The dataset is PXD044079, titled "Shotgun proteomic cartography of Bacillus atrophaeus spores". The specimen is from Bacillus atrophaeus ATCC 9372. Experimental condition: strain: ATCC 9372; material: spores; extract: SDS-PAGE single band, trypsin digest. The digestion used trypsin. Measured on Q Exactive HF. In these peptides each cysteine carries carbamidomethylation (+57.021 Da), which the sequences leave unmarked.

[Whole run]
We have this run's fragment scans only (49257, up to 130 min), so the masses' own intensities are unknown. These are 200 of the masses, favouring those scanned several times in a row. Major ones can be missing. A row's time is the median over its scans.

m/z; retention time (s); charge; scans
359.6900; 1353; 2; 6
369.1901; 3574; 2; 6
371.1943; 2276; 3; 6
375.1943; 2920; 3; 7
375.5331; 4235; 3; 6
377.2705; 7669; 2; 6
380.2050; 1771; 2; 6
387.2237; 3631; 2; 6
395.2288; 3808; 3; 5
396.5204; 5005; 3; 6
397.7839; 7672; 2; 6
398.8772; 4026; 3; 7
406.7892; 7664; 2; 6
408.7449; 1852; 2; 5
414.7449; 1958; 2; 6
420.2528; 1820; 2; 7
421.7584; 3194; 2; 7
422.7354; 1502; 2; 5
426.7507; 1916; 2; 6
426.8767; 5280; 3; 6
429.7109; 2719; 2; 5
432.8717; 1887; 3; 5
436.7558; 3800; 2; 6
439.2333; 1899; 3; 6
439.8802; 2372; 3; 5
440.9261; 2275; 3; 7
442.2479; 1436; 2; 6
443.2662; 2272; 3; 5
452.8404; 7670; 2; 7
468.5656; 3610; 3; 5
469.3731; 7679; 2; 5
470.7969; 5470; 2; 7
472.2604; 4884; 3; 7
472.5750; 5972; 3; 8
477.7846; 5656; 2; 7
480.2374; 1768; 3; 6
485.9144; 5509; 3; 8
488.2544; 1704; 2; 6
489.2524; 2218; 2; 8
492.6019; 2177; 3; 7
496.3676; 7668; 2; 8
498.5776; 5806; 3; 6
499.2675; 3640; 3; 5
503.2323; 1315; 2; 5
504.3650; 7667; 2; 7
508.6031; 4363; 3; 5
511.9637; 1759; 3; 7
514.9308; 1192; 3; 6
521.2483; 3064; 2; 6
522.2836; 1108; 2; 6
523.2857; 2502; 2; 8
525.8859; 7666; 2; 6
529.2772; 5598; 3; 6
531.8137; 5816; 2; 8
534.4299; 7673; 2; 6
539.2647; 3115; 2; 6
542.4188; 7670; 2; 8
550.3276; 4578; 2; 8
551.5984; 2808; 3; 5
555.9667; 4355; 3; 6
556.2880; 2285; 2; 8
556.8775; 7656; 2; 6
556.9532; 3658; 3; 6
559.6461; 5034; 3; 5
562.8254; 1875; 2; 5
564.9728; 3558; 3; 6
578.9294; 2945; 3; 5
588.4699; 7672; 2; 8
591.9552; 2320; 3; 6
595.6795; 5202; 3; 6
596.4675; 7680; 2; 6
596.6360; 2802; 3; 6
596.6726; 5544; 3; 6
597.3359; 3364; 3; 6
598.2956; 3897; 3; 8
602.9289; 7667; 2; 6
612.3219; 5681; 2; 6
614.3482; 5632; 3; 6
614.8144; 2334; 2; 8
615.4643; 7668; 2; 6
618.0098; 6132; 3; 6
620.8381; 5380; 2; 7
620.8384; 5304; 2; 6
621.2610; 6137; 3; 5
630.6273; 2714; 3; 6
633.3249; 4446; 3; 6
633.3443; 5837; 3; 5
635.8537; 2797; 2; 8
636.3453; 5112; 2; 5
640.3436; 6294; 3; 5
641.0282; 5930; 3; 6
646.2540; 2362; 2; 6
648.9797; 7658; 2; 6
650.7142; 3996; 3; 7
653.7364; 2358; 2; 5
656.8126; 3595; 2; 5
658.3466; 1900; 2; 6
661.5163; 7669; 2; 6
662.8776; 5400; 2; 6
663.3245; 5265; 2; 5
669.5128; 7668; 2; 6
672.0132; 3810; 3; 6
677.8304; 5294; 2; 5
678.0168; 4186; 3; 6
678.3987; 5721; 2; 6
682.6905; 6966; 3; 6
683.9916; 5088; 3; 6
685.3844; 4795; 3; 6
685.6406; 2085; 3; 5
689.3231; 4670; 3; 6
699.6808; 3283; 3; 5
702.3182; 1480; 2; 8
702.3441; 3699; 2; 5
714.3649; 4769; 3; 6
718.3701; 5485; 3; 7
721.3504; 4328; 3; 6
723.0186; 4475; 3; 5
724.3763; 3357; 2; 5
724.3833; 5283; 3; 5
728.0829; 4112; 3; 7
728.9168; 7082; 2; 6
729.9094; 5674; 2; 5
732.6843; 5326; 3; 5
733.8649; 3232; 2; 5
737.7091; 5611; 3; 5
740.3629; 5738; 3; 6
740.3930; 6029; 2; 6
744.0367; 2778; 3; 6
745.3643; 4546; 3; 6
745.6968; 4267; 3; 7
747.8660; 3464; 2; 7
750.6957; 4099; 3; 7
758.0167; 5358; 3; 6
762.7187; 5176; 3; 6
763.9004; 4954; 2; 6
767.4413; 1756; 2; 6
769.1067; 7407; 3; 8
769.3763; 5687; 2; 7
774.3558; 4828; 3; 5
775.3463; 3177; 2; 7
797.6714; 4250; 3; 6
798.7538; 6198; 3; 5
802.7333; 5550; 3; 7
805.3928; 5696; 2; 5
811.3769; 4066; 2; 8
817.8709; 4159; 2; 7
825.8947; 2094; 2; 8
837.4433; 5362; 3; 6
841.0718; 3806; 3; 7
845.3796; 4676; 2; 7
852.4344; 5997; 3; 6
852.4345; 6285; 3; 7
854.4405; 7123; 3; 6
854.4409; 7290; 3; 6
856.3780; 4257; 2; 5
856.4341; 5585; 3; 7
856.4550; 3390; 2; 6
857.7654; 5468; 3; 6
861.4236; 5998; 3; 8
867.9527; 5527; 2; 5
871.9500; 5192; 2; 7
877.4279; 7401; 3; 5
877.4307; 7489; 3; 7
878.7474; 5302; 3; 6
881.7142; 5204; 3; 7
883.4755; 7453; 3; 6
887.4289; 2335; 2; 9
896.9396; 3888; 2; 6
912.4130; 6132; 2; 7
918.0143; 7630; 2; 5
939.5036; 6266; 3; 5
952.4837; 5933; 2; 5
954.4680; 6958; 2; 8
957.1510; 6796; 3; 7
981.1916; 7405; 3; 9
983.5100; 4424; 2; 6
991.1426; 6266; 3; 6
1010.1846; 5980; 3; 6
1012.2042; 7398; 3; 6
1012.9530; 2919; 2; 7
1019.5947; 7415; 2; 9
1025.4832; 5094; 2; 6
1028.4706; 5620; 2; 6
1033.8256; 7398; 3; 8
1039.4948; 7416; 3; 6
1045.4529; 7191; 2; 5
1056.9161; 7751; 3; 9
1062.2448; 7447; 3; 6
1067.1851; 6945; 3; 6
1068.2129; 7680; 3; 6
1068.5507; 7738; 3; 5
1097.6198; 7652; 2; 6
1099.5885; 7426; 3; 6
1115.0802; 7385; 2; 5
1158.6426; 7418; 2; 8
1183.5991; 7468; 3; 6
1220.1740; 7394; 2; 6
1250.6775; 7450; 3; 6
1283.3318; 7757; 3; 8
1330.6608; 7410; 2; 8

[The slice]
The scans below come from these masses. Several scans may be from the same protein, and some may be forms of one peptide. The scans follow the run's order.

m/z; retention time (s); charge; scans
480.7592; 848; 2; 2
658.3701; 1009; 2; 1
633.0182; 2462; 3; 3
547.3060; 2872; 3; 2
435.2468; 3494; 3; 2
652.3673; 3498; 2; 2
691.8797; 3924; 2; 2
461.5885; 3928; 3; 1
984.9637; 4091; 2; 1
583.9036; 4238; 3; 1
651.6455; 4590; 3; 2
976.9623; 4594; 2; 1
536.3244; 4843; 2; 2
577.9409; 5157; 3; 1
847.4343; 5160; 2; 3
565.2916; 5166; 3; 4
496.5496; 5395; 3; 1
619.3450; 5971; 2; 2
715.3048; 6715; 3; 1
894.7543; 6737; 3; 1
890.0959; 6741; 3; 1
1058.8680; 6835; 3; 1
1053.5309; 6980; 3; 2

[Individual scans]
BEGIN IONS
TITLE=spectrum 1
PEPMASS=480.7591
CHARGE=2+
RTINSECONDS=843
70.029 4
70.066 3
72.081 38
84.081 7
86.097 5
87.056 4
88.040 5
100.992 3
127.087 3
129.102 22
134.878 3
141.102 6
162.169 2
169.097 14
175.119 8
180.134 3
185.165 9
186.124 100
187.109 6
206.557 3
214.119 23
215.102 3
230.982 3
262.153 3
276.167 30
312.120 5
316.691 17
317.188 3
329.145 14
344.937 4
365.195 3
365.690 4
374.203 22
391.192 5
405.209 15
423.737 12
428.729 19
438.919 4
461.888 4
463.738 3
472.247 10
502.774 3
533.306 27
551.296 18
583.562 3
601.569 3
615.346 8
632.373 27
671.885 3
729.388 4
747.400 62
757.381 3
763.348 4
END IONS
Candidate: NVDVKETR
Estimated confidence: 99%
Fragment matches: immonium V 72.081, immonium K-NH3 84.081, a_1 87.056, immonium D 88.040, y_1 175.119, a_2 186.124, int VD-CO 187.109, b_2 214.119, int VD 215.102, y_2 276.167, b_3-NH3 312.120, y_5++ 316.691, b_3 329.145, y_6-H2O++ 365.195, y_6-NH3++ 365.690, y_6++ 374.203, y_3 405.209, y_7++ 423.737, parent-NH3++ 472.247, y_4 533.306, y_5-NH3 615.346, y_5 632.373, y_6-H2O 729.388, y_6 747.400

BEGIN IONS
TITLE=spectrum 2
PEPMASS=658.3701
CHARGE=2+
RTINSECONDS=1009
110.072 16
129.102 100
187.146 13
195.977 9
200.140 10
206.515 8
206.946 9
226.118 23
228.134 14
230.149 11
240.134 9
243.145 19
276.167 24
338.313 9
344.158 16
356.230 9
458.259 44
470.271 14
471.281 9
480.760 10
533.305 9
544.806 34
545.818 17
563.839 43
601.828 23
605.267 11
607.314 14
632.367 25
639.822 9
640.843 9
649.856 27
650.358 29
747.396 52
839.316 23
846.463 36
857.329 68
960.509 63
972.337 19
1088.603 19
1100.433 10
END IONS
Compared with scan 1, the neutral mass is about 355.22 Da heavier. Shared peaks include that scan's y_2, y_4, y_5 and y_6.
Candidate: LNKNVDVKETR
Estimated confidence: 99%
Fragment matches: a_2 200.140, b_2 228.134, int NK 243.145, y_2 276.167, b_3 356.230, int VKET 458.259, b_4 470.271, y_8++ 480.760, y_4 533.305, y_9++ 544.806, y_10++ 601.828, y_5 632.367, parent-NH3++ 649.856, parent-NH3++ isotope 650.358, y_6 747.396, y_7 846.463, y_8 960.509, y_9 1088.603

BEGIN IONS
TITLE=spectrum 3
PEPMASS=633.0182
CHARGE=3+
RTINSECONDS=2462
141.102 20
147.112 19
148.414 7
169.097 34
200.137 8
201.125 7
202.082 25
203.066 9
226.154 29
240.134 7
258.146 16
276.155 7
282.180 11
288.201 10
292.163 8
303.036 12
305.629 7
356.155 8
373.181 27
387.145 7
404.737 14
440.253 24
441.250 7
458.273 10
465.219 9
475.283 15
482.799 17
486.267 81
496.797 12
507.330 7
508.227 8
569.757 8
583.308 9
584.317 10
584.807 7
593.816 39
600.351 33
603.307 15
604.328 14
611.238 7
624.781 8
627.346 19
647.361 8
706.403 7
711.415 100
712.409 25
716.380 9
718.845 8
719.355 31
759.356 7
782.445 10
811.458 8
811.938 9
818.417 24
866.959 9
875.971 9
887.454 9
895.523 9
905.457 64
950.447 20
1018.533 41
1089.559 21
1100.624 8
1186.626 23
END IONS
Candidate: TRDIPKPALSVDEAKEK
Estimated confidence: 99%
Fragment matches: int PA-CO 141.102, y_1 147.112, int PA 169.097, int AK 200.137, int LS 201.125, int PK 226.154, y_2-H2O 258.146, y_2 276.155, int PAL 282.180, b_5++ 292.163, b_3-NH3 356.155, b_3 373.181, b_7++ 404.737, b_8++ 440.253, a_4 458.273, y_4 475.283, b_4 486.267, b_9++ 496.797, int PKPAL 507.330, int PALSVD 583.308, y_11-H2O++ 584.807, y_11++ 593.816, y_5 604.328, parent-NH3+++ 627.346, b_12++ 647.361, b_6 711.415, y_6 719.355, y_15-NH3++ 811.938, y_7 818.417, b_16-H2O++ 866.959, b_16++ 875.971, y_8-H2O 887.454, y_8 905.457, y_9 1018.533, y_11 1186.626

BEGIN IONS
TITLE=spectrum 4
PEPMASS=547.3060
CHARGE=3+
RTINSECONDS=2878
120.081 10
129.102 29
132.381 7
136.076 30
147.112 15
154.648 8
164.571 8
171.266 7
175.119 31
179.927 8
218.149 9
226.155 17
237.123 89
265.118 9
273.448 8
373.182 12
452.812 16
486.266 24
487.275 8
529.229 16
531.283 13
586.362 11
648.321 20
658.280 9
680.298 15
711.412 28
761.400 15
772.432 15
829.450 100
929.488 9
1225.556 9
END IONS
Relative to scan 3, this peptide measures about 257.14 Da lighter. Recurring here: that scan's b_3, b_4, b_6 and y_1. Moved by the same mass: scan 3's y_4 to 218.149 (y_2 here), y_8 to 648.321 (y_6 here), y_9 to 761.400 (y_7 here), y_11 to 929.488 (y_9 here).
Candidate: TRDIPKPALSVDEAK
Estimated confidence: 99%
Fragment matches: y_1-H2O 129.102, y_1 147.112, y_2 218.149, b_3 373.182, b_4 486.266, y_6 648.321, b_6 711.412, y_7 761.400, y_9 929.488

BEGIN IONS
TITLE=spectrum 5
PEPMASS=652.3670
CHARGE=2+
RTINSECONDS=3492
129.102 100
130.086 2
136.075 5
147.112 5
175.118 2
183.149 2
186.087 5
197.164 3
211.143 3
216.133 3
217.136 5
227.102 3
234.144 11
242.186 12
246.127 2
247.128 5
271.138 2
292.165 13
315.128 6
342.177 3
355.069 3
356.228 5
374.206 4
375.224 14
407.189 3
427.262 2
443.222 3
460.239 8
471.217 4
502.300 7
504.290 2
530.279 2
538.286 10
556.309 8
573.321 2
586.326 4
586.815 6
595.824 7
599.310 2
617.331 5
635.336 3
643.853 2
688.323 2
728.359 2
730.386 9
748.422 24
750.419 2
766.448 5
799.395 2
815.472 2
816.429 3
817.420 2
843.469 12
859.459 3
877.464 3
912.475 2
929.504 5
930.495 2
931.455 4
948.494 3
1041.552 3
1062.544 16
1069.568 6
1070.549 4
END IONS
Candidate: LKNAEPIYKDL
Estimated confidence: 99%
Fragment matches: immonium Y 136.075, b_2 242.186, y_2 247.128, int NAE 315.128, b_3 356.228, int PIY 374.206, y_3 375.224, int YKD 407.189, b_4 427.262, int KNAE 443.222, int PIYK 502.300, y_4 538.286, b_5 556.309, b_10++ 586.815, y_10++ 595.824, int PIYKD 617.331, parent-NH3++ 643.853, y_6 748.422, b_7 766.448, y_7-H2O 859.459, y_7 877.464, b_8-NH3 912.475, b_8 929.504, y_8-H2O 930.495, y_8 948.494, y_9 1062.544
Likely also present: ARLYPELPESK, 2+, precursor 651.86. Ions: y_1 147.112, y_2 234.144, y_4 460.239, b_4 504.290, y_5 573.321, b_6 730.386, b_7 843.469, b_9 1069.568

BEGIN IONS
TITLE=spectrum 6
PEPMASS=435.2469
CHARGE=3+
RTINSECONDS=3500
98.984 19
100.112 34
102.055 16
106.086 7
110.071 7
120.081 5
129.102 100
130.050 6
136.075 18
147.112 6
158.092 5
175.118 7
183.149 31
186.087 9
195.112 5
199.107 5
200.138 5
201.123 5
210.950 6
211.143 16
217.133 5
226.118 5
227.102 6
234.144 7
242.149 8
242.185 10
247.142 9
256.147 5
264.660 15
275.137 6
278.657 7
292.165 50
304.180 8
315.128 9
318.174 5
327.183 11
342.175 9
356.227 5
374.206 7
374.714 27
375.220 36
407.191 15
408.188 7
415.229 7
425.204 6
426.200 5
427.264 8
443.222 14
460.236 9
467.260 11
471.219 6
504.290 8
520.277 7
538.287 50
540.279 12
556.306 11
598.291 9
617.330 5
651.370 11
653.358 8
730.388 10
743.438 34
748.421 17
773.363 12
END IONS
Same neutral mass as scan 5, in a different charge state and at about the same time. Recurring here: that scan's b_2, b_3, b_4, b_5, y_3, y_4 and y_6.
Candidate: LKNAEPIYKDL
Estimated confidence: 99%
Fragment matches: immonium E 102.055, immonium Y 136.075, b_2 242.185, b_5++ 278.657, int NAE 315.128, b_6-H2O++ 318.174, b_6++ 327.183, b_3 356.227, int PIY 374.206, y_6++ 374.714, y_3 375.220, int YKD 407.191, b_4 427.264, int KNAE 443.222, y_4-H2O 520.277, y_4 538.287, b_5 556.306, int PIYKD 617.330, y_5 651.370, b_6 653.358, y_6 748.421

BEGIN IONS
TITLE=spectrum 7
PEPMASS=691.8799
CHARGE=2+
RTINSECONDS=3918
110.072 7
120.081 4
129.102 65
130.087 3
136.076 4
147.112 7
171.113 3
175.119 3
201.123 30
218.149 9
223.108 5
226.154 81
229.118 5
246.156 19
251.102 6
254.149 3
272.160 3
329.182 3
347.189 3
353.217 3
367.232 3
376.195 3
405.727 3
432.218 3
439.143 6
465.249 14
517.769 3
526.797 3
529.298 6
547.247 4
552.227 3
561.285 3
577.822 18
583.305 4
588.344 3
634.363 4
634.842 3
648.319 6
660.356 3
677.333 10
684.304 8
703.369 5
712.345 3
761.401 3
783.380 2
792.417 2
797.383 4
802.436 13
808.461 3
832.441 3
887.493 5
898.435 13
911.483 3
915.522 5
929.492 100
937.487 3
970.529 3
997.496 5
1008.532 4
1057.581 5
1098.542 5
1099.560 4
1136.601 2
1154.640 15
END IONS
Against scan 4, the neutral mass is about 257.15 Da lighter. Shared peaks include that scan's y_1, y_2, y_6, y_7 and y_9. Shifted by that mass: scan 4's b_4 to 229.118 (b_2 here).
Candidate: DIPKPALSVDEAK
Estimated confidence: 99%
Fragment matches: y_1-H2O 129.102, y_1-NH3 130.087, y_1 147.112, a_2 201.123, y_2 218.149, int PK 226.154, b_2 229.118, int ALS-H2O 254.149, int ALS 272.160, y_3-H2O 329.182, y_3 347.189, y_9++ 465.249, y_10++ 529.298, y_5 561.285, y_11++ 577.822, b_11++ 583.305, y_12++ 634.363, y_6 648.319, y_7 761.401, y_8 832.441, y_9-H2O 911.483, y_9 929.492, y_10 1057.581, y_11 1154.640

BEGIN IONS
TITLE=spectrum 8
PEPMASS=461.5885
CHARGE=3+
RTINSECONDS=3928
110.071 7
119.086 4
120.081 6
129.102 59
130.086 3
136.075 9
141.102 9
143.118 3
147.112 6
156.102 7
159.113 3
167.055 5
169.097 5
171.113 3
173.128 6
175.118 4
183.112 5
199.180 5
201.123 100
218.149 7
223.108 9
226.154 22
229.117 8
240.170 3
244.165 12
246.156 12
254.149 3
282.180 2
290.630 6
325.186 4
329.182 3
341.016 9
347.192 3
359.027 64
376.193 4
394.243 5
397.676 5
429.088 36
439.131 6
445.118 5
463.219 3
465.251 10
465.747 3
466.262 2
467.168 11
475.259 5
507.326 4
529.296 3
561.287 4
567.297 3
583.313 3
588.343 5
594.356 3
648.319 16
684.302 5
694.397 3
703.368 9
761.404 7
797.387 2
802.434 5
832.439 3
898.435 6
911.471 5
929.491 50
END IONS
The same neutral mass as scan 7, at another charge and at about the same time. Shared peaks include scan 7's y_3, y_5, y_6, y_7, y_8, y_9, y_9++ and y_10++.
Candidate: DIPKPALSVDEAK
Estimated confidence: 99%
Fragment matches: y_1-H2O 129.102, y_1-NH3 130.086, y_1 147.112, a_2 201.123, y_2 218.149, b_2 229.117, int PAL 282.180, y_3-H2O 329.182, y_3 347.192, int PKPA 394.243, y_9++ 465.251, int PKPAL 507.326, y_10++ 529.296, y_5 561.287, b_11++ 583.313, int PKPALS 594.356, y_6 648.319, y_7 761.404, y_8 832.439, y_9-H2O 911.471, y_9 929.491

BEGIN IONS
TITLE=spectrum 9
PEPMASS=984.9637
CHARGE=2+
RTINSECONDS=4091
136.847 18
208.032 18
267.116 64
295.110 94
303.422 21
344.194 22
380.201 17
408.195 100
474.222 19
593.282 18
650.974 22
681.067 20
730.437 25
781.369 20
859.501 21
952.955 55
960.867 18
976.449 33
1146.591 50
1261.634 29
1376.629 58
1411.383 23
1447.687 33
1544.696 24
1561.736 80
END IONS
Candidate: M[Oxidation]FINADDGTEENVEKLK
Estimated confidence: 99%
Fragment matches: a_2 267.116, b_2 295.110, b_3-CH4SO 344.194, a_3 380.201, b_3 408.195, b_5 593.282, y_6 730.437, y_14++ 781.369, y_7 859.501, parent-NH3++ 976.449, y_10 1146.591, y_11 1261.634, y_12 1376.629, y_13 1447.687, y_14-NH3 1544.696, y_14 1561.736

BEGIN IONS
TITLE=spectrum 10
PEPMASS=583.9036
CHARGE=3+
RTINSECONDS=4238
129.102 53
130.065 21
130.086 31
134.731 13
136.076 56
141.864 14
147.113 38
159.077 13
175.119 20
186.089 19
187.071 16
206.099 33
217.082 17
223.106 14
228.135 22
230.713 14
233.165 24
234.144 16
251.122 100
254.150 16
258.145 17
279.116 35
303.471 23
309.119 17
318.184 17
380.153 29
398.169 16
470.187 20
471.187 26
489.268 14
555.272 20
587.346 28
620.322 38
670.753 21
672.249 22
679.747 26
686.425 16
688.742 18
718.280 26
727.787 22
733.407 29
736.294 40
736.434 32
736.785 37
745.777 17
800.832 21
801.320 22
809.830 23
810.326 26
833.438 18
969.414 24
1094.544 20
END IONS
Candidate: MFINADDGTEENVEK, carrying a calcium ion in place of two protons (+37.947 Da) at an undetermined site
Estimated confidence: 40%
Fragment matches: y_1-H2O 129.102, y_1-NH3 130.086, y_1 147.113, a_2 251.122, y_2-H2O 258.145, b_2 279.116, y_4 489.268, y_12-H2O++ 670.753, y_12++ 679.747, y_13-NH3++ 727.787, y_13++ 736.294, y_14-H2O++ 800.832, y_14-NH3++ 801.320, y_14++ 809.830, y_14++ isotope 810.326

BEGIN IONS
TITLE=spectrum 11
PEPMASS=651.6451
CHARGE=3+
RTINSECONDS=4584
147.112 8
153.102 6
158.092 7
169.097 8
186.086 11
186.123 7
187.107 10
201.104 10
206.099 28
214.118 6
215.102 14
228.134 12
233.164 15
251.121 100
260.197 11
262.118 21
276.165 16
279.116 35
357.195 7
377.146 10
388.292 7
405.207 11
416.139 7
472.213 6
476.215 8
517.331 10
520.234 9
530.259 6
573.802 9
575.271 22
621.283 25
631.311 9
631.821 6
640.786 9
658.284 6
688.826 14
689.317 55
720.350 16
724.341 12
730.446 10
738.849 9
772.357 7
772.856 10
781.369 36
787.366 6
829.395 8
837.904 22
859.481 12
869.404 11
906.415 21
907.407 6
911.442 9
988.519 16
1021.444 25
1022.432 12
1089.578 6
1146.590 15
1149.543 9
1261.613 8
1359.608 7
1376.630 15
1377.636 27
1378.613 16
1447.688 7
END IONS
Compared with scan 9, the neutral mass is about 16.00 Da lighter. The peaks in common include that scan's y_6, y_10, y_11, y_12, y_13 and y_14++. Shifted by that mass: that scan's b_2 to 279.116.
Candidate: MFINADDGTEENVEKLK
Estimated confidence: 99%
Fragment matches: y_1 147.112, int NA-CO 158.092, int NA 186.086, int NV-CO 186.123, int NV 214.118, int IN 228.134, a_2 251.121, y_2 260.197, b_2 279.116, y_3 388.292, int NADD 416.139, y_4 517.331, y_10++ 573.802, y_11++ 631.311, y_12++ 688.826, y_13++ 724.341, y_6 730.446, y_14-H2O++ 772.357, y_14-NH3++ 772.856, y_14++ 781.369, y_15-NH3++ 829.395, y_15++ 837.904, y_7 859.481, y_16++ 911.442, y_8 988.519, y_9 1089.578, y_10 1146.590, y_11 1261.613, y_12-NH3 1359.608, y_12 1376.630, y_13 1447.688

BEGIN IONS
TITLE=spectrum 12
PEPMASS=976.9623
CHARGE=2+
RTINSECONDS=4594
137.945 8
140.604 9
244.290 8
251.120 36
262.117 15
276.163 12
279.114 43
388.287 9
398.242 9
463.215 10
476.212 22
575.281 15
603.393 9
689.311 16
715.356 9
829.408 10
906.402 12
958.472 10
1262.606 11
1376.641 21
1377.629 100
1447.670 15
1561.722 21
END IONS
Same neutral mass as scan 11, in a different charge state and at about the same time. Recurring here: scan 11's b_2, y_3, y_12 and y_13.
Candidate: MFINADDGTEENVEKLK
Estimated confidence: 90%
Fragment matches: a_2 251.120, b_2 279.114, y_3 388.287, y_12 1376.641, y_13 1447.670, y_14 1561.722

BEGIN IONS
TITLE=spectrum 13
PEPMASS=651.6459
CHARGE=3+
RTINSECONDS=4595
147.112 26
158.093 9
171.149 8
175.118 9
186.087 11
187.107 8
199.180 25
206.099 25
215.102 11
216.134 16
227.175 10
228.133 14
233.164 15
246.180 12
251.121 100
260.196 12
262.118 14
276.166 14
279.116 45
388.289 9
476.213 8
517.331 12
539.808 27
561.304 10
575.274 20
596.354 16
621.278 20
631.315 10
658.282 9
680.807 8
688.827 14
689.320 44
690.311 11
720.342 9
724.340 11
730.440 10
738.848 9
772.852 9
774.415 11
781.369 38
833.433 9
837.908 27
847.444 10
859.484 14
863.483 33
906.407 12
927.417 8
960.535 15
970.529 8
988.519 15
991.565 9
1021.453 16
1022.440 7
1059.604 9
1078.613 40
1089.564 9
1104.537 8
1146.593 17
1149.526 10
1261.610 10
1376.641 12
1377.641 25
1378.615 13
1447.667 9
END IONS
Same precursor as scan 11 and at about the same time. The peaks in common include scan 11's y_11, y_11++, y_12, y_12++, y_13, y_13++, y_14++ and y_15++.
Candidate: MFINADDGTEENVEKLK
Estimated confidence: 99%
Fragment matches: y_1 147.112, int NA-CO 158.093, int NA 186.087, int IN 228.133, a_2 251.121, y_2 260.196, b_2 279.116, y_3 388.289, y_4 517.331, y_11++ 631.315, y_12++ 688.827, y_13++ 724.340, y_6 730.440, y_14-NH3++ 772.852, y_14++ 781.369, y_15++ 837.908, y_7 859.484, y_8-H2O 970.529, y_8 988.519, y_9 1089.564, y_10 1146.593, y_11 1261.610, y_12 1376.641, y_13 1447.667

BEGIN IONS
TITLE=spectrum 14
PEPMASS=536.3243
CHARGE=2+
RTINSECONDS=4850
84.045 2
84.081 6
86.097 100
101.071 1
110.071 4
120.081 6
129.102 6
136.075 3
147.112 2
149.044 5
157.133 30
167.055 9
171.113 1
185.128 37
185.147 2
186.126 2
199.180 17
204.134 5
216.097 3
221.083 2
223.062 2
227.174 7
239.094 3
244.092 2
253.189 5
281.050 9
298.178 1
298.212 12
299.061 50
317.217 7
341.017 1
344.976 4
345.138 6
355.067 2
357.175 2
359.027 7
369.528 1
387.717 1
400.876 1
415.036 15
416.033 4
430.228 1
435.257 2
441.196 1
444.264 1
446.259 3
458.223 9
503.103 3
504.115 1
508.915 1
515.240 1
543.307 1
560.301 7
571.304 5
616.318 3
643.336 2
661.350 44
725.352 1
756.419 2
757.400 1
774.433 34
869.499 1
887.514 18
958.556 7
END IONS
Candidate: LAIITNELGK
Estimated confidence: 99%
Fragment matches: immonium E-H2O 84.045, immonium K-NH3 84.081, immonium L/I 86.097, y_1-H2O 129.102, y_1 147.112, a_2 157.133, int LG 171.113, b_2 185.128, int II-CO 199.180, y_2 204.134, int TN 216.097, int II 227.174, int NE 244.092, b_3 298.212, y_3 317.217, int TNE 345.138, int NEL 357.175, y_7++ 387.717, y_8-H2O++ 435.257, y_8++ 444.264, y_4 446.259, int ITNE 458.223, y_5 560.301, y_6-H2O 643.336, y_6 661.350, y_7-H2O 756.419, y_7-NH3 757.400, y_7 774.433, y_8-H2O 869.499, y_8 887.514, y_9 958.556

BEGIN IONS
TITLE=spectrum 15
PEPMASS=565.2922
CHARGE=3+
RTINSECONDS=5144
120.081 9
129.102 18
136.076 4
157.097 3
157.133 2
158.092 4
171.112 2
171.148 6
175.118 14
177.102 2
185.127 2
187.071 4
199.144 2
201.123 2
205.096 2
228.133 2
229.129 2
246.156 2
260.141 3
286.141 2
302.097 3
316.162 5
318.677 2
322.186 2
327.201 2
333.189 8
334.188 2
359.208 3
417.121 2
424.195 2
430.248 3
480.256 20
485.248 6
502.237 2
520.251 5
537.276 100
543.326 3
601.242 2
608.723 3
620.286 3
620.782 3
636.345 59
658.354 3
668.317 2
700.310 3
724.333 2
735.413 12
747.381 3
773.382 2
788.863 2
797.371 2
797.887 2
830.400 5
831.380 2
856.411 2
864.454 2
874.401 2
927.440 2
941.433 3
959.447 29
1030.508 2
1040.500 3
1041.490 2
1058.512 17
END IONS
Candidate: MKVALDDGEVVGFSAR
Estimated confidence: 90%
Also possible: KMVALDDGEVVGFSAR [5%]
Fragment matches (top candidate): immonium F 120.081, int VG-CO 129.102, int VG 157.097, int AL-CO 157.133, y_1-NH3 158.092, int VA 171.112, int VV-CO 171.148, y_1 175.118, int GF-CO 177.102, int AL 185.127, int GE 187.071, int VV 199.144, int GF 205.096, y_2-NH3 229.129, y_2 246.156, b_2 260.141, int GEV 286.141, int DGE 302.097, y_3-NH3 316.162, y_6++ 318.677, y_3 333.189, b_3 359.208, int DDGE 417.121, b_4 430.248, y_4 480.256, y_5-NH3 520.251, y_5 537.276, b_5 543.326, y_6 636.345, b_6 658.354, y_7 735.413, b_7 773.382, b_8 830.400, y_8 864.454, b_9-H2O 941.433, b_9 959.447, b_10-H2O 1040.500, b_10-NH3 1041.490, b_10 1058.512

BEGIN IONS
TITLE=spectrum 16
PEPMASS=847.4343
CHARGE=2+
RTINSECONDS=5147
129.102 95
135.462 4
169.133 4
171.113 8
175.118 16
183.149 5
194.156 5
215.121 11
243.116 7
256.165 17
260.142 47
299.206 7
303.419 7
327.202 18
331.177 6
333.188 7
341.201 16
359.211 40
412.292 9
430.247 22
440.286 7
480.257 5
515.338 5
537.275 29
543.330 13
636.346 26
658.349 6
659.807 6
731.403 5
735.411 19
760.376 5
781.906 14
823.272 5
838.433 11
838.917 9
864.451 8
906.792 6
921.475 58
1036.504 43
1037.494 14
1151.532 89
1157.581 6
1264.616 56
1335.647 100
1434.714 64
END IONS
Same neutral mass as scan 15, in a different charge state and at about the same time. Shared peaks include scan 15's b_6, y_1, y_3, y_4, y_5, y_6, y_7 and y_8.
Candidate: MKVALDDGEVVGFSAR
Estimated confidence: 99%
Fragment matches: int VA 171.113, y_1 175.118, b_2-NH3 243.116, int VVG 256.165, b_2 260.142, int KVA 299.206, y_3 333.188, b_3-H2O 341.201, b_3 359.211, int KVAL 412.292, b_4 430.247, y_4 480.257, a_5 515.338, y_5 537.275, b_5 543.330, y_6 636.346, b_6 658.349, y_13-NH3++ 659.807, y_7 735.411, b_15++ 760.376, y_15++ 781.906, parent-H2O++ 838.433, parent-NH3++ 838.917, y_8 864.451, y_9 921.475, y_10 1036.504, y_11 1151.532, b_11 1157.581, y_12 1264.616, y_13 1335.647, y_14 1434.714

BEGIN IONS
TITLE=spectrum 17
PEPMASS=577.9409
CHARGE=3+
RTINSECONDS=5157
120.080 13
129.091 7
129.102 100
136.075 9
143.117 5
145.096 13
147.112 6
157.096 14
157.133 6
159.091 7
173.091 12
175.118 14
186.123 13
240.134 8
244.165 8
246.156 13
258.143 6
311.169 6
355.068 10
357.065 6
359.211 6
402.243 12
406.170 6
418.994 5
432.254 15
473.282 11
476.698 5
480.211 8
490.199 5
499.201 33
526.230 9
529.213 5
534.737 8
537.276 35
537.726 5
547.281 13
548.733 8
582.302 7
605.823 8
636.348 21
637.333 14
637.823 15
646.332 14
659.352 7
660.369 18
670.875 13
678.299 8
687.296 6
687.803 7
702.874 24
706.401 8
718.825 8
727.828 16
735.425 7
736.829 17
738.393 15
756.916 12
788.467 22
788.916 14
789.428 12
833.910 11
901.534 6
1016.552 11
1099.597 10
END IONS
Relative to scan 15, the neutral mass is about 37.95 Da heavier. Recurring here: that scan's b_3, y_1, y_2, y_5, y_6 and y_7.
Candidate: MKVALDDGEVVGFSAR + a calcium ion in place of two protons (+37.947 Da) (site open)
Estimated confidence: 90%
Fragment matches: immonium F 120.080, y_1 175.118, y_2 246.156, b_3 359.211, y_9++ 480.211, b_9-H2O++ 490.199, b_9++ 499.201, y_10-NH3++ 529.213, y_5 537.276, y_10++ 537.726, b_10++ 548.733, y_6 636.348, y_13-H2O++ 678.299, y_13++ 687.296, y_13++ isotope 687.803, y_14-H2O++ 727.828, y_7 735.425, y_14++ 736.829

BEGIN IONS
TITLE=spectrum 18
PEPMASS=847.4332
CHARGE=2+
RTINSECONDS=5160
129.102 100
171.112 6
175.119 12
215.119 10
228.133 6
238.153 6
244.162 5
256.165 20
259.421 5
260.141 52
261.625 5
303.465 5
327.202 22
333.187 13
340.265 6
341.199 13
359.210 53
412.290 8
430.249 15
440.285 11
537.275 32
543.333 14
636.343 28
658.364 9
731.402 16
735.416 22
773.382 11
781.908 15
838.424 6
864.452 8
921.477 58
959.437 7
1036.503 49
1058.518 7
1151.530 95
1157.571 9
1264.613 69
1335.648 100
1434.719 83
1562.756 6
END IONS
The same precursor as scan 16 and at about the same time. Shared peaks include that scan's y_8, y_9, y_10, y_11, y_12, y_13, y_14 and y_15++.
Candidate: MKVALDDGEVVGFSAR
Estimated confidence: 99%
Fragment matches: int VA 171.112, y_1 175.119, int VVG 256.165, b_2 260.141, y_3 333.187, b_3-H2O 341.199, b_3 359.210, int KVAL 412.290, b_4 430.249, y_5 537.275, b_5 543.333, y_6 636.343, b_6 658.364, y_7 735.416, b_7 773.382, y_15++ 781.908, parent-H2O++ 838.424, y_8 864.452, y_9 921.477, b_9 959.437, y_10 1036.503, b_10 1058.518, y_11 1151.530, b_11 1157.571, y_12 1264.613, y_13 1335.648, y_14 1434.719

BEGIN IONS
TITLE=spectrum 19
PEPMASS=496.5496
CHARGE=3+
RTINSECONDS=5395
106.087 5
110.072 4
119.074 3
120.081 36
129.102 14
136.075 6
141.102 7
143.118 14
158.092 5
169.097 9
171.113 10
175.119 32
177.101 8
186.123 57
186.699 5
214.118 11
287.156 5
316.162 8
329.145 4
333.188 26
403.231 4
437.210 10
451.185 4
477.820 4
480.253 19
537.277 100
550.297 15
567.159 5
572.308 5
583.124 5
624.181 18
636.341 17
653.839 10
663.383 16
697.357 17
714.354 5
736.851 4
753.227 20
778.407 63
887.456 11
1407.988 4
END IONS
Compared with scan 18, this peptide measures about 206.22 Da lighter. Shared peaks include scan 18's y_1, y_3, y_5 and y_6. Moved by the same mass: scan 18's b_7 to 567.159 (b_5 here), b_9 to 753.227 (b_7 here).
Candidate: VALDDGEVVGFSAR with an iron(III) ion in place of three protons (+52.911 Da); the site is not settled
Estimated confidence: 90%
Fragment matches: immonium F 120.081, a_2 143.118, y_1-NH3 158.092, b_2 171.113, y_1 175.119, y_3-NH3 316.162, y_3 333.188, int VVGF 403.231, y_4 480.253, y_5 537.277, b_5 567.159, b_6 624.181, y_6 636.341, b_7 753.227

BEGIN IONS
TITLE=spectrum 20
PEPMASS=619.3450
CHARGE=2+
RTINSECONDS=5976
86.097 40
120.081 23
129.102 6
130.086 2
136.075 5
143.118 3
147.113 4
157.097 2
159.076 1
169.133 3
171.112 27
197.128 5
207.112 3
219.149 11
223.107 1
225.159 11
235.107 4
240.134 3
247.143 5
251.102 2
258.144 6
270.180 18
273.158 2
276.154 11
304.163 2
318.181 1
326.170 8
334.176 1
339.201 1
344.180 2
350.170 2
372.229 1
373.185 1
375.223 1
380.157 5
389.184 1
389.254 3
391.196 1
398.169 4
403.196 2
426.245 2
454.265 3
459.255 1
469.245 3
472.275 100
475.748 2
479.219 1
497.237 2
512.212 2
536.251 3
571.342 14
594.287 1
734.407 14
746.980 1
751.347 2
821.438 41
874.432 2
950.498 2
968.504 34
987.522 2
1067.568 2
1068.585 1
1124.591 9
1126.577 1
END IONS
Candidate: IGVFSYVPVEK
Estimated confidence: 99%
Fragment matches: immonium L/I 86.097, immonium F 120.081, y_1-H2O 129.102, y_1-NH3 130.086, immonium Y 136.075, a_2 143.118, y_1 147.113, int GV 157.097, int VP-CO 169.133, b_2 171.112, int VP 197.128, int FS-CO 207.112, int VF-CO 219.149, int SY-CO 223.107, int FS 235.107, int VF 247.143, int SY 251.102, y_2-H2O 258.144, b_3 270.180, y_2 276.154, int GVF 304.163, int PVE 326.170, int VFS 334.176, int SYV 350.170, y_3 375.223, int FSY-H2O 380.157, int GVFS 391.196, int FSY 398.169, y_4-H2O 454.265, int YVPV 459.255, y_4 472.275, y_8-H2O++ 475.748, int VFSY 497.237, y_5 571.342, y_6 734.407, y_7 821.438, y_8-H2O 950.498, y_8 968.504, y_9 1067.568, y_10 1124.591

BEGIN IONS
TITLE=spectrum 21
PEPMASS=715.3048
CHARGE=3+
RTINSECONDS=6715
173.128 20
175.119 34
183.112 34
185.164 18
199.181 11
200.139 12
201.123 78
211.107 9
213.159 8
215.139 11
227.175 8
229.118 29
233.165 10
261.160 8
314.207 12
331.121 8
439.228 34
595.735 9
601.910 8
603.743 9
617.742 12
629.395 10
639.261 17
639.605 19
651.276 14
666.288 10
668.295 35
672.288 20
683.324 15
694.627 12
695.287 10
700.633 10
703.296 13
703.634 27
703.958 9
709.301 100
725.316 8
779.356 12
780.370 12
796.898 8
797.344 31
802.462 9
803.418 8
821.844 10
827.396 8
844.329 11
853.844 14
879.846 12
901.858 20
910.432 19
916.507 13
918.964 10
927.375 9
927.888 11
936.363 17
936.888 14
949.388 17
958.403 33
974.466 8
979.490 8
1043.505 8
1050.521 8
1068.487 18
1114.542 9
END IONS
Candidate: EVLCYEMLGTIENDTYR with a calcium ion in place of two protons (+37.947 Da) (unlocalised)
Estimated confidence: 90%
Fragment matches: y_1 175.119, int VL-CO 185.164, a_2 201.123, b_2-H2O 211.107, int VL 213.159, int TI 215.139, b_2 229.118, a_3 314.207, y_3 439.228, y_5-NH3 651.276, y_5 668.295, y_16+++ 672.288, parent-H2O+++ 709.301, y_6 797.344, y_13++ 821.844, y_14++ 901.858, y_7 910.432, y_15-H2O++ 949.388, y_15++ 958.403, y_9 1068.487

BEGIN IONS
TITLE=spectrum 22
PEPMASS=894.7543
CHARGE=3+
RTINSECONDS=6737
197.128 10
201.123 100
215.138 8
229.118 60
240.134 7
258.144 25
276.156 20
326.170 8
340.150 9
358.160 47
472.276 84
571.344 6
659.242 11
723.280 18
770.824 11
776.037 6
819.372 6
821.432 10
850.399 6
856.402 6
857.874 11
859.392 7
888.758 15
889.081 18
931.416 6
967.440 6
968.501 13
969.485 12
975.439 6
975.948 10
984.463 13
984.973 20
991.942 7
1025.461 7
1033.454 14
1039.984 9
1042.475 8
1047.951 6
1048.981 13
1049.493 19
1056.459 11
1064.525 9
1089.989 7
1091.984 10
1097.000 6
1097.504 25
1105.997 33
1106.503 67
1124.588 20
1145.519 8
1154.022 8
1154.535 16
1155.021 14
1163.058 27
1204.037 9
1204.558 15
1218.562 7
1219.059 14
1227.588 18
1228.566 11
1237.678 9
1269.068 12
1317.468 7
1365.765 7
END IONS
Compared with scan 20, this peptide measures about 1444.57 Da heavier. Recurring here: scan 20's y_2, y_4, y_5, y_7, y_8 and y_10.
Candidate: DLEIDESAQYDKIGVFSYVPVEK + a calcium ion in place of two protons (+37.947 Da) (site open)
Estimated confidence: 90%
Fragment matches: int VP 197.128, a_2 201.123, b_2 229.118, y_2-H2O 258.144, y_2 276.156, int PVE 326.170, b_3-H2O 340.150, b_3 358.160, y_4 472.276, y_5 571.344, b_12++ 723.280, b_13-H2O++ 770.824, y_7 821.432, b_15++ 857.874, parent-H2O+++ 888.758, parent-NH3+++ 889.081, b_16++ 931.416, y_8 968.501, y_17-NH3++ 975.948, y_17++ 984.463, y_17++ isotope 984.973, y_18-H2O++ 1039.984, b_18-NH3++ 1047.951, y_18++ 1048.981, b_18++ 1056.459, b_19-H2O++ 1097.000, y_19-H2O++ 1097.504, b_19++ 1105.997, y_19++ 1106.503, y_10 1124.588, b_20-H2O++ 1145.519, b_20++ 1154.535, y_20++ 1163.058, b_21++ 1204.037, y_21-H2O++ 1218.562, y_21-NH3++ 1219.059, y_21++ 1227.588, y_11 1237.678, b_11 1317.468, y_12 1365.765

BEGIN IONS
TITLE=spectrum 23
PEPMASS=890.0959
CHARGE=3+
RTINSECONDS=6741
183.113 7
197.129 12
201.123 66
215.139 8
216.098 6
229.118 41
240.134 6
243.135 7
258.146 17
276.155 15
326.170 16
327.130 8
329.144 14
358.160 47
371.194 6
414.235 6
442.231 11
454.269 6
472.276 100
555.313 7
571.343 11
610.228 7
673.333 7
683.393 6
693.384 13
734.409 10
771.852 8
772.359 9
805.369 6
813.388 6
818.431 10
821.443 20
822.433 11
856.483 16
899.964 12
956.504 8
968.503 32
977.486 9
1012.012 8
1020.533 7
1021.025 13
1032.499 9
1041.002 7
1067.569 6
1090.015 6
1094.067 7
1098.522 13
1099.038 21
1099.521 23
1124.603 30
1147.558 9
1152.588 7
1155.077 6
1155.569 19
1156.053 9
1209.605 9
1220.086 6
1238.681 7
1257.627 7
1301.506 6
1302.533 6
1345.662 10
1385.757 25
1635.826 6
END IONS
Relative to scan 22, this peptide measures about 13.98 Da lighter. Recurring here: that scan's b_2, b_3, y_2, y_4, y_5, y_7, y_8 and y_10. Shifted by that mass, divided by the ion's charge: that scan's y_17++ to 977.486, y_19++ to 1099.521, y_20++ to 1156.053.
Candidate: DLEIDESAQYDKIGVFSYVPVEK and an aluminium ion in place of three protons (+23.958 Da), position not fixed by the fragments
Estimated confidence: 90%
Fragment matches: int VP 197.129, a_2 201.123, int LE-CO 215.139, b_2 229.118, int LE 243.135, y_2-H2O 258.146, y_2 276.155, int PVE 326.170, b_3 358.160, y_4-H2O 454.269, y_4 472.276, y_5 571.343, y_12++ 683.393, y_6 734.409, y_7 821.443, y_8 968.503, y_17++ 977.486, y_9 1067.569, y_19++ 1099.521, y_10 1124.603, y_20-NH3++ 1147.558, y_20++ 1156.053

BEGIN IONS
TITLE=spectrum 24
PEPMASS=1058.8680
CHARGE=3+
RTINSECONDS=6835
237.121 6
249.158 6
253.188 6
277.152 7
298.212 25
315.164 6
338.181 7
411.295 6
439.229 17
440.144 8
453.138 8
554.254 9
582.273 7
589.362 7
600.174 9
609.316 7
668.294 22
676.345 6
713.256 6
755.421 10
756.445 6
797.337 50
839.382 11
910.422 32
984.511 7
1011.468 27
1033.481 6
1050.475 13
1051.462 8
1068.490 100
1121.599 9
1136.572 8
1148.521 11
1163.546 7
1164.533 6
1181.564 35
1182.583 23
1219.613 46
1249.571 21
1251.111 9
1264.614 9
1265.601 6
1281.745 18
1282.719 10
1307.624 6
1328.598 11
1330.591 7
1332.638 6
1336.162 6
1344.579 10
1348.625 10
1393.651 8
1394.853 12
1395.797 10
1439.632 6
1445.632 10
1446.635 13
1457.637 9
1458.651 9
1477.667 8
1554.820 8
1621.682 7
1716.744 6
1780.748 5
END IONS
Against scan 21, this peptide measures about 1030.69 Da heavier. The peaks in common include that scan's y_3, y_5, y_6, y_7 and y_9.
Candidate: LAIITNELGKEVLCYEM[Oxidation]LGTIENDTYR
Estimated confidence: 90%
Fragment matches: b_3 298.212, int GKE 315.164, y_2 338.181, b_4 411.295, y_3 439.229, int YEM[Oxidation] 440.144, int CYE 453.138, y_4 554.254, int CYEM[Oxidation] 600.174, y_5 668.294, b_7 755.421, y_6 797.337, y_7 910.422, y_8 1011.468, y_9-H2O 1050.475, y_9-NH3 1051.462, y_9 1068.490, y_10-H2O 1163.546, y_10-NH3 1164.533, y_10 1181.564, y_11-CH4SO 1264.614, b_12 1281.745, y_11 1328.598, y_12-CH4SO 1393.651, y_12-H2O 1439.632, y_12 1457.637, y_12 isotope 1458.651, b_14 1554.820, y_14-CH4SO 1716.744, y_14 1780.748

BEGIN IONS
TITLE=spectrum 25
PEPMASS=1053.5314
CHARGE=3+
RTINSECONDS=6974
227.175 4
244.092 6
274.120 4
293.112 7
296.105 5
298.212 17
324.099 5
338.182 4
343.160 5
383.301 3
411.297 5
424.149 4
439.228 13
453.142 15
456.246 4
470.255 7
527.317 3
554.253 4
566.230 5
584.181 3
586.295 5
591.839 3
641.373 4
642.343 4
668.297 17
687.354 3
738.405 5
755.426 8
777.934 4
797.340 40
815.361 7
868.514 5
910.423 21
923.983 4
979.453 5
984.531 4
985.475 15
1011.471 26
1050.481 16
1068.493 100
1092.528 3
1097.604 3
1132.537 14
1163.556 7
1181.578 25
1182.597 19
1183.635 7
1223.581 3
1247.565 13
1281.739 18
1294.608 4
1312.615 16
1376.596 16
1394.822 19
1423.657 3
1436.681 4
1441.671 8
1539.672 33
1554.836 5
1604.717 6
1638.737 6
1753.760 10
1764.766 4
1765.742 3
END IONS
Compared with scan 24, this peptide measures about 16.01 Da lighter. Shared peaks include scan 24's y_3, y_4, y_5, y_6, y_7, y_8, y_9 and y_10. Shifted by that mass: scan 24's y_11 to 1312.615, y_14 to 1764.766.
Candidate: LAIITNELGKEVLCYEMLGTIENDTYR
Estimated confidence: 99%
Fragment matches: int NE 244.092, int LC 274.120, int YE 293.112, int CY-CO 296.105, b_3 298.212, int CY 324.099, y_2 338.182, a_4 383.301, b_4 411.297, y_3 439.228, int CYE 453.142, b_10++ 527.317, y_4 554.253, int LCYE 566.230, int CYEM 584.181, b_11++ 591.839, b_12++ 641.373, y_5 668.297, b_7-NH3 738.405, b_7 755.426, b_14++ 777.934, y_6 797.340, b_8 868.514, y_7 910.423, b_16++ 923.983, y_8 1011.471, y_9-H2O 1050.481, y_9 1068.493, y_10-H2O 1163.556, y_10 1181.578, b_12 1281.739, y_11-H2O 1294.608, y_11 1312.615, b_13 1394.822, y_12-H2O 1423.657, y_12 1441.671, y_13 1604.717, y_14 1764.766
Likely also present: LIQDVYEDFGLNDYTFR, 2+, precursor 1054.51. Ions: b_2 227.175, y_4 586.295, y_6 815.361, y_8 985.475, y_9 1132.537, y_10 1247.565, y_12 1539.672, y_13 1638.737, y_14 1753.760

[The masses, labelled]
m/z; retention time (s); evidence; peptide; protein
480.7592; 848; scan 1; NVDVKETR; Spore membrane component (A0ABM5LYI6)
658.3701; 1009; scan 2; LNKNVDVKETR; Spore membrane component (A0ABM5LYI6)
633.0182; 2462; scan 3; TRDIPKPALSVDEAKEK; Spore membrane component (A0ABM5LYI6)
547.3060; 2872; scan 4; TRDIPKPALSVDEAK; Spore membrane component (A0ABM5LYI6)
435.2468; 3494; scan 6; LKNAEPIYKDL; Spore membrane component (A0ABM5LYI6)
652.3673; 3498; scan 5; LKNAEPIYKDL; Spore membrane component (A0ABM5LYI6)
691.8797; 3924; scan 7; DIPKPALSVDEAK; Spore membrane component (A0ABM5LYI6)
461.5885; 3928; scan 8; DIPKPALSVDEAK; Spore membrane component (A0ABM5LYI6)
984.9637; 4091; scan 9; M[Oxidation]FINADDGTEENVEKLK; Spore membrane component (A0ABM5LYI6)
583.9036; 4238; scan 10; MFINADDGTEENVEK with a calcium ion in place of two protons (+37.947 Da); the site is not settled (only a guess); Spore membrane component (A0ABM5LYI6), if the peptide is right
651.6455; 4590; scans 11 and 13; MFINADDGTEENVEKLK; Spore membrane component (A0ABM5LYI6)
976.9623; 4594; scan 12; MFINADDGTEENVEKLK; Spore membrane component (A0ABM5LYI6)
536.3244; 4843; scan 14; LAIITNELGK; Spore membrane component (A0ABM5LYI6)
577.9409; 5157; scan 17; MKVALDDGEVVGFSAR with a calcium ion in place of two protons (+37.947 Da); the site is not settled; Spore membrane component (A0ABM5LYI6)
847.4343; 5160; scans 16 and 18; MKVALDDGEVVGFSAR; Spore membrane component (A0ABM5LYI6)
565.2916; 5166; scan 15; MKVALDDGEVVGFSAR; Spore membrane component (A0ABM5LYI6)
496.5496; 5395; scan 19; VALDDGEVVGFSAR with an iron(III) ion in place of three protons (+52.911 Da) (unlocalised); Spore membrane component (A0ABM5LYI6)
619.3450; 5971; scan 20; IGVFSYVPVEK; Spore membrane component (A0ABM5LYI6)
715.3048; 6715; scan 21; EVLCYEMLGTIENDTYR and a calcium ion in place of two protons (+37.947 Da), position not fixed by the fragments; Spore membrane component (A0ABM5LYI6)
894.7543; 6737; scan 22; DLEIDESAQYDKIGVFSYVPVEK with a calcium ion in place of two protons (+37.947 Da) (unlocalised); Spore membrane component (A0ABM5LYI6)
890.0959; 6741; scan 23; DLEIDESAQYDKIGVFSYVPVEK plus an aluminium ion in place of three protons (+23.958 Da), site not determined; Spore membrane component (A0ABM5LYI6)
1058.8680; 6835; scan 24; LAIITNELGKEVLCYEM[Oxidation]LGTIENDTYR; Spore membrane component (A0ABM5LYI6)
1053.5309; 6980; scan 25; LAIITNELGKEVLCYEMLGTIENDTYR; Spore membrane component (A0ABM5LYI6)

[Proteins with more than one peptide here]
- Scans 1, 2, 3, 4, 5, 6, 7, 8, 9, 11, 12, 13, 14, 15, 16, 17, 18, 19, 20, 21, 22, 23, 24 and 25: 14 peptides of Spore membrane component (BATR1942_09340, A0ABM5LYI6). These scans cover residues 313-335, 346-361 and 369-449 of its 449 residues. Scan 10 may belong here too.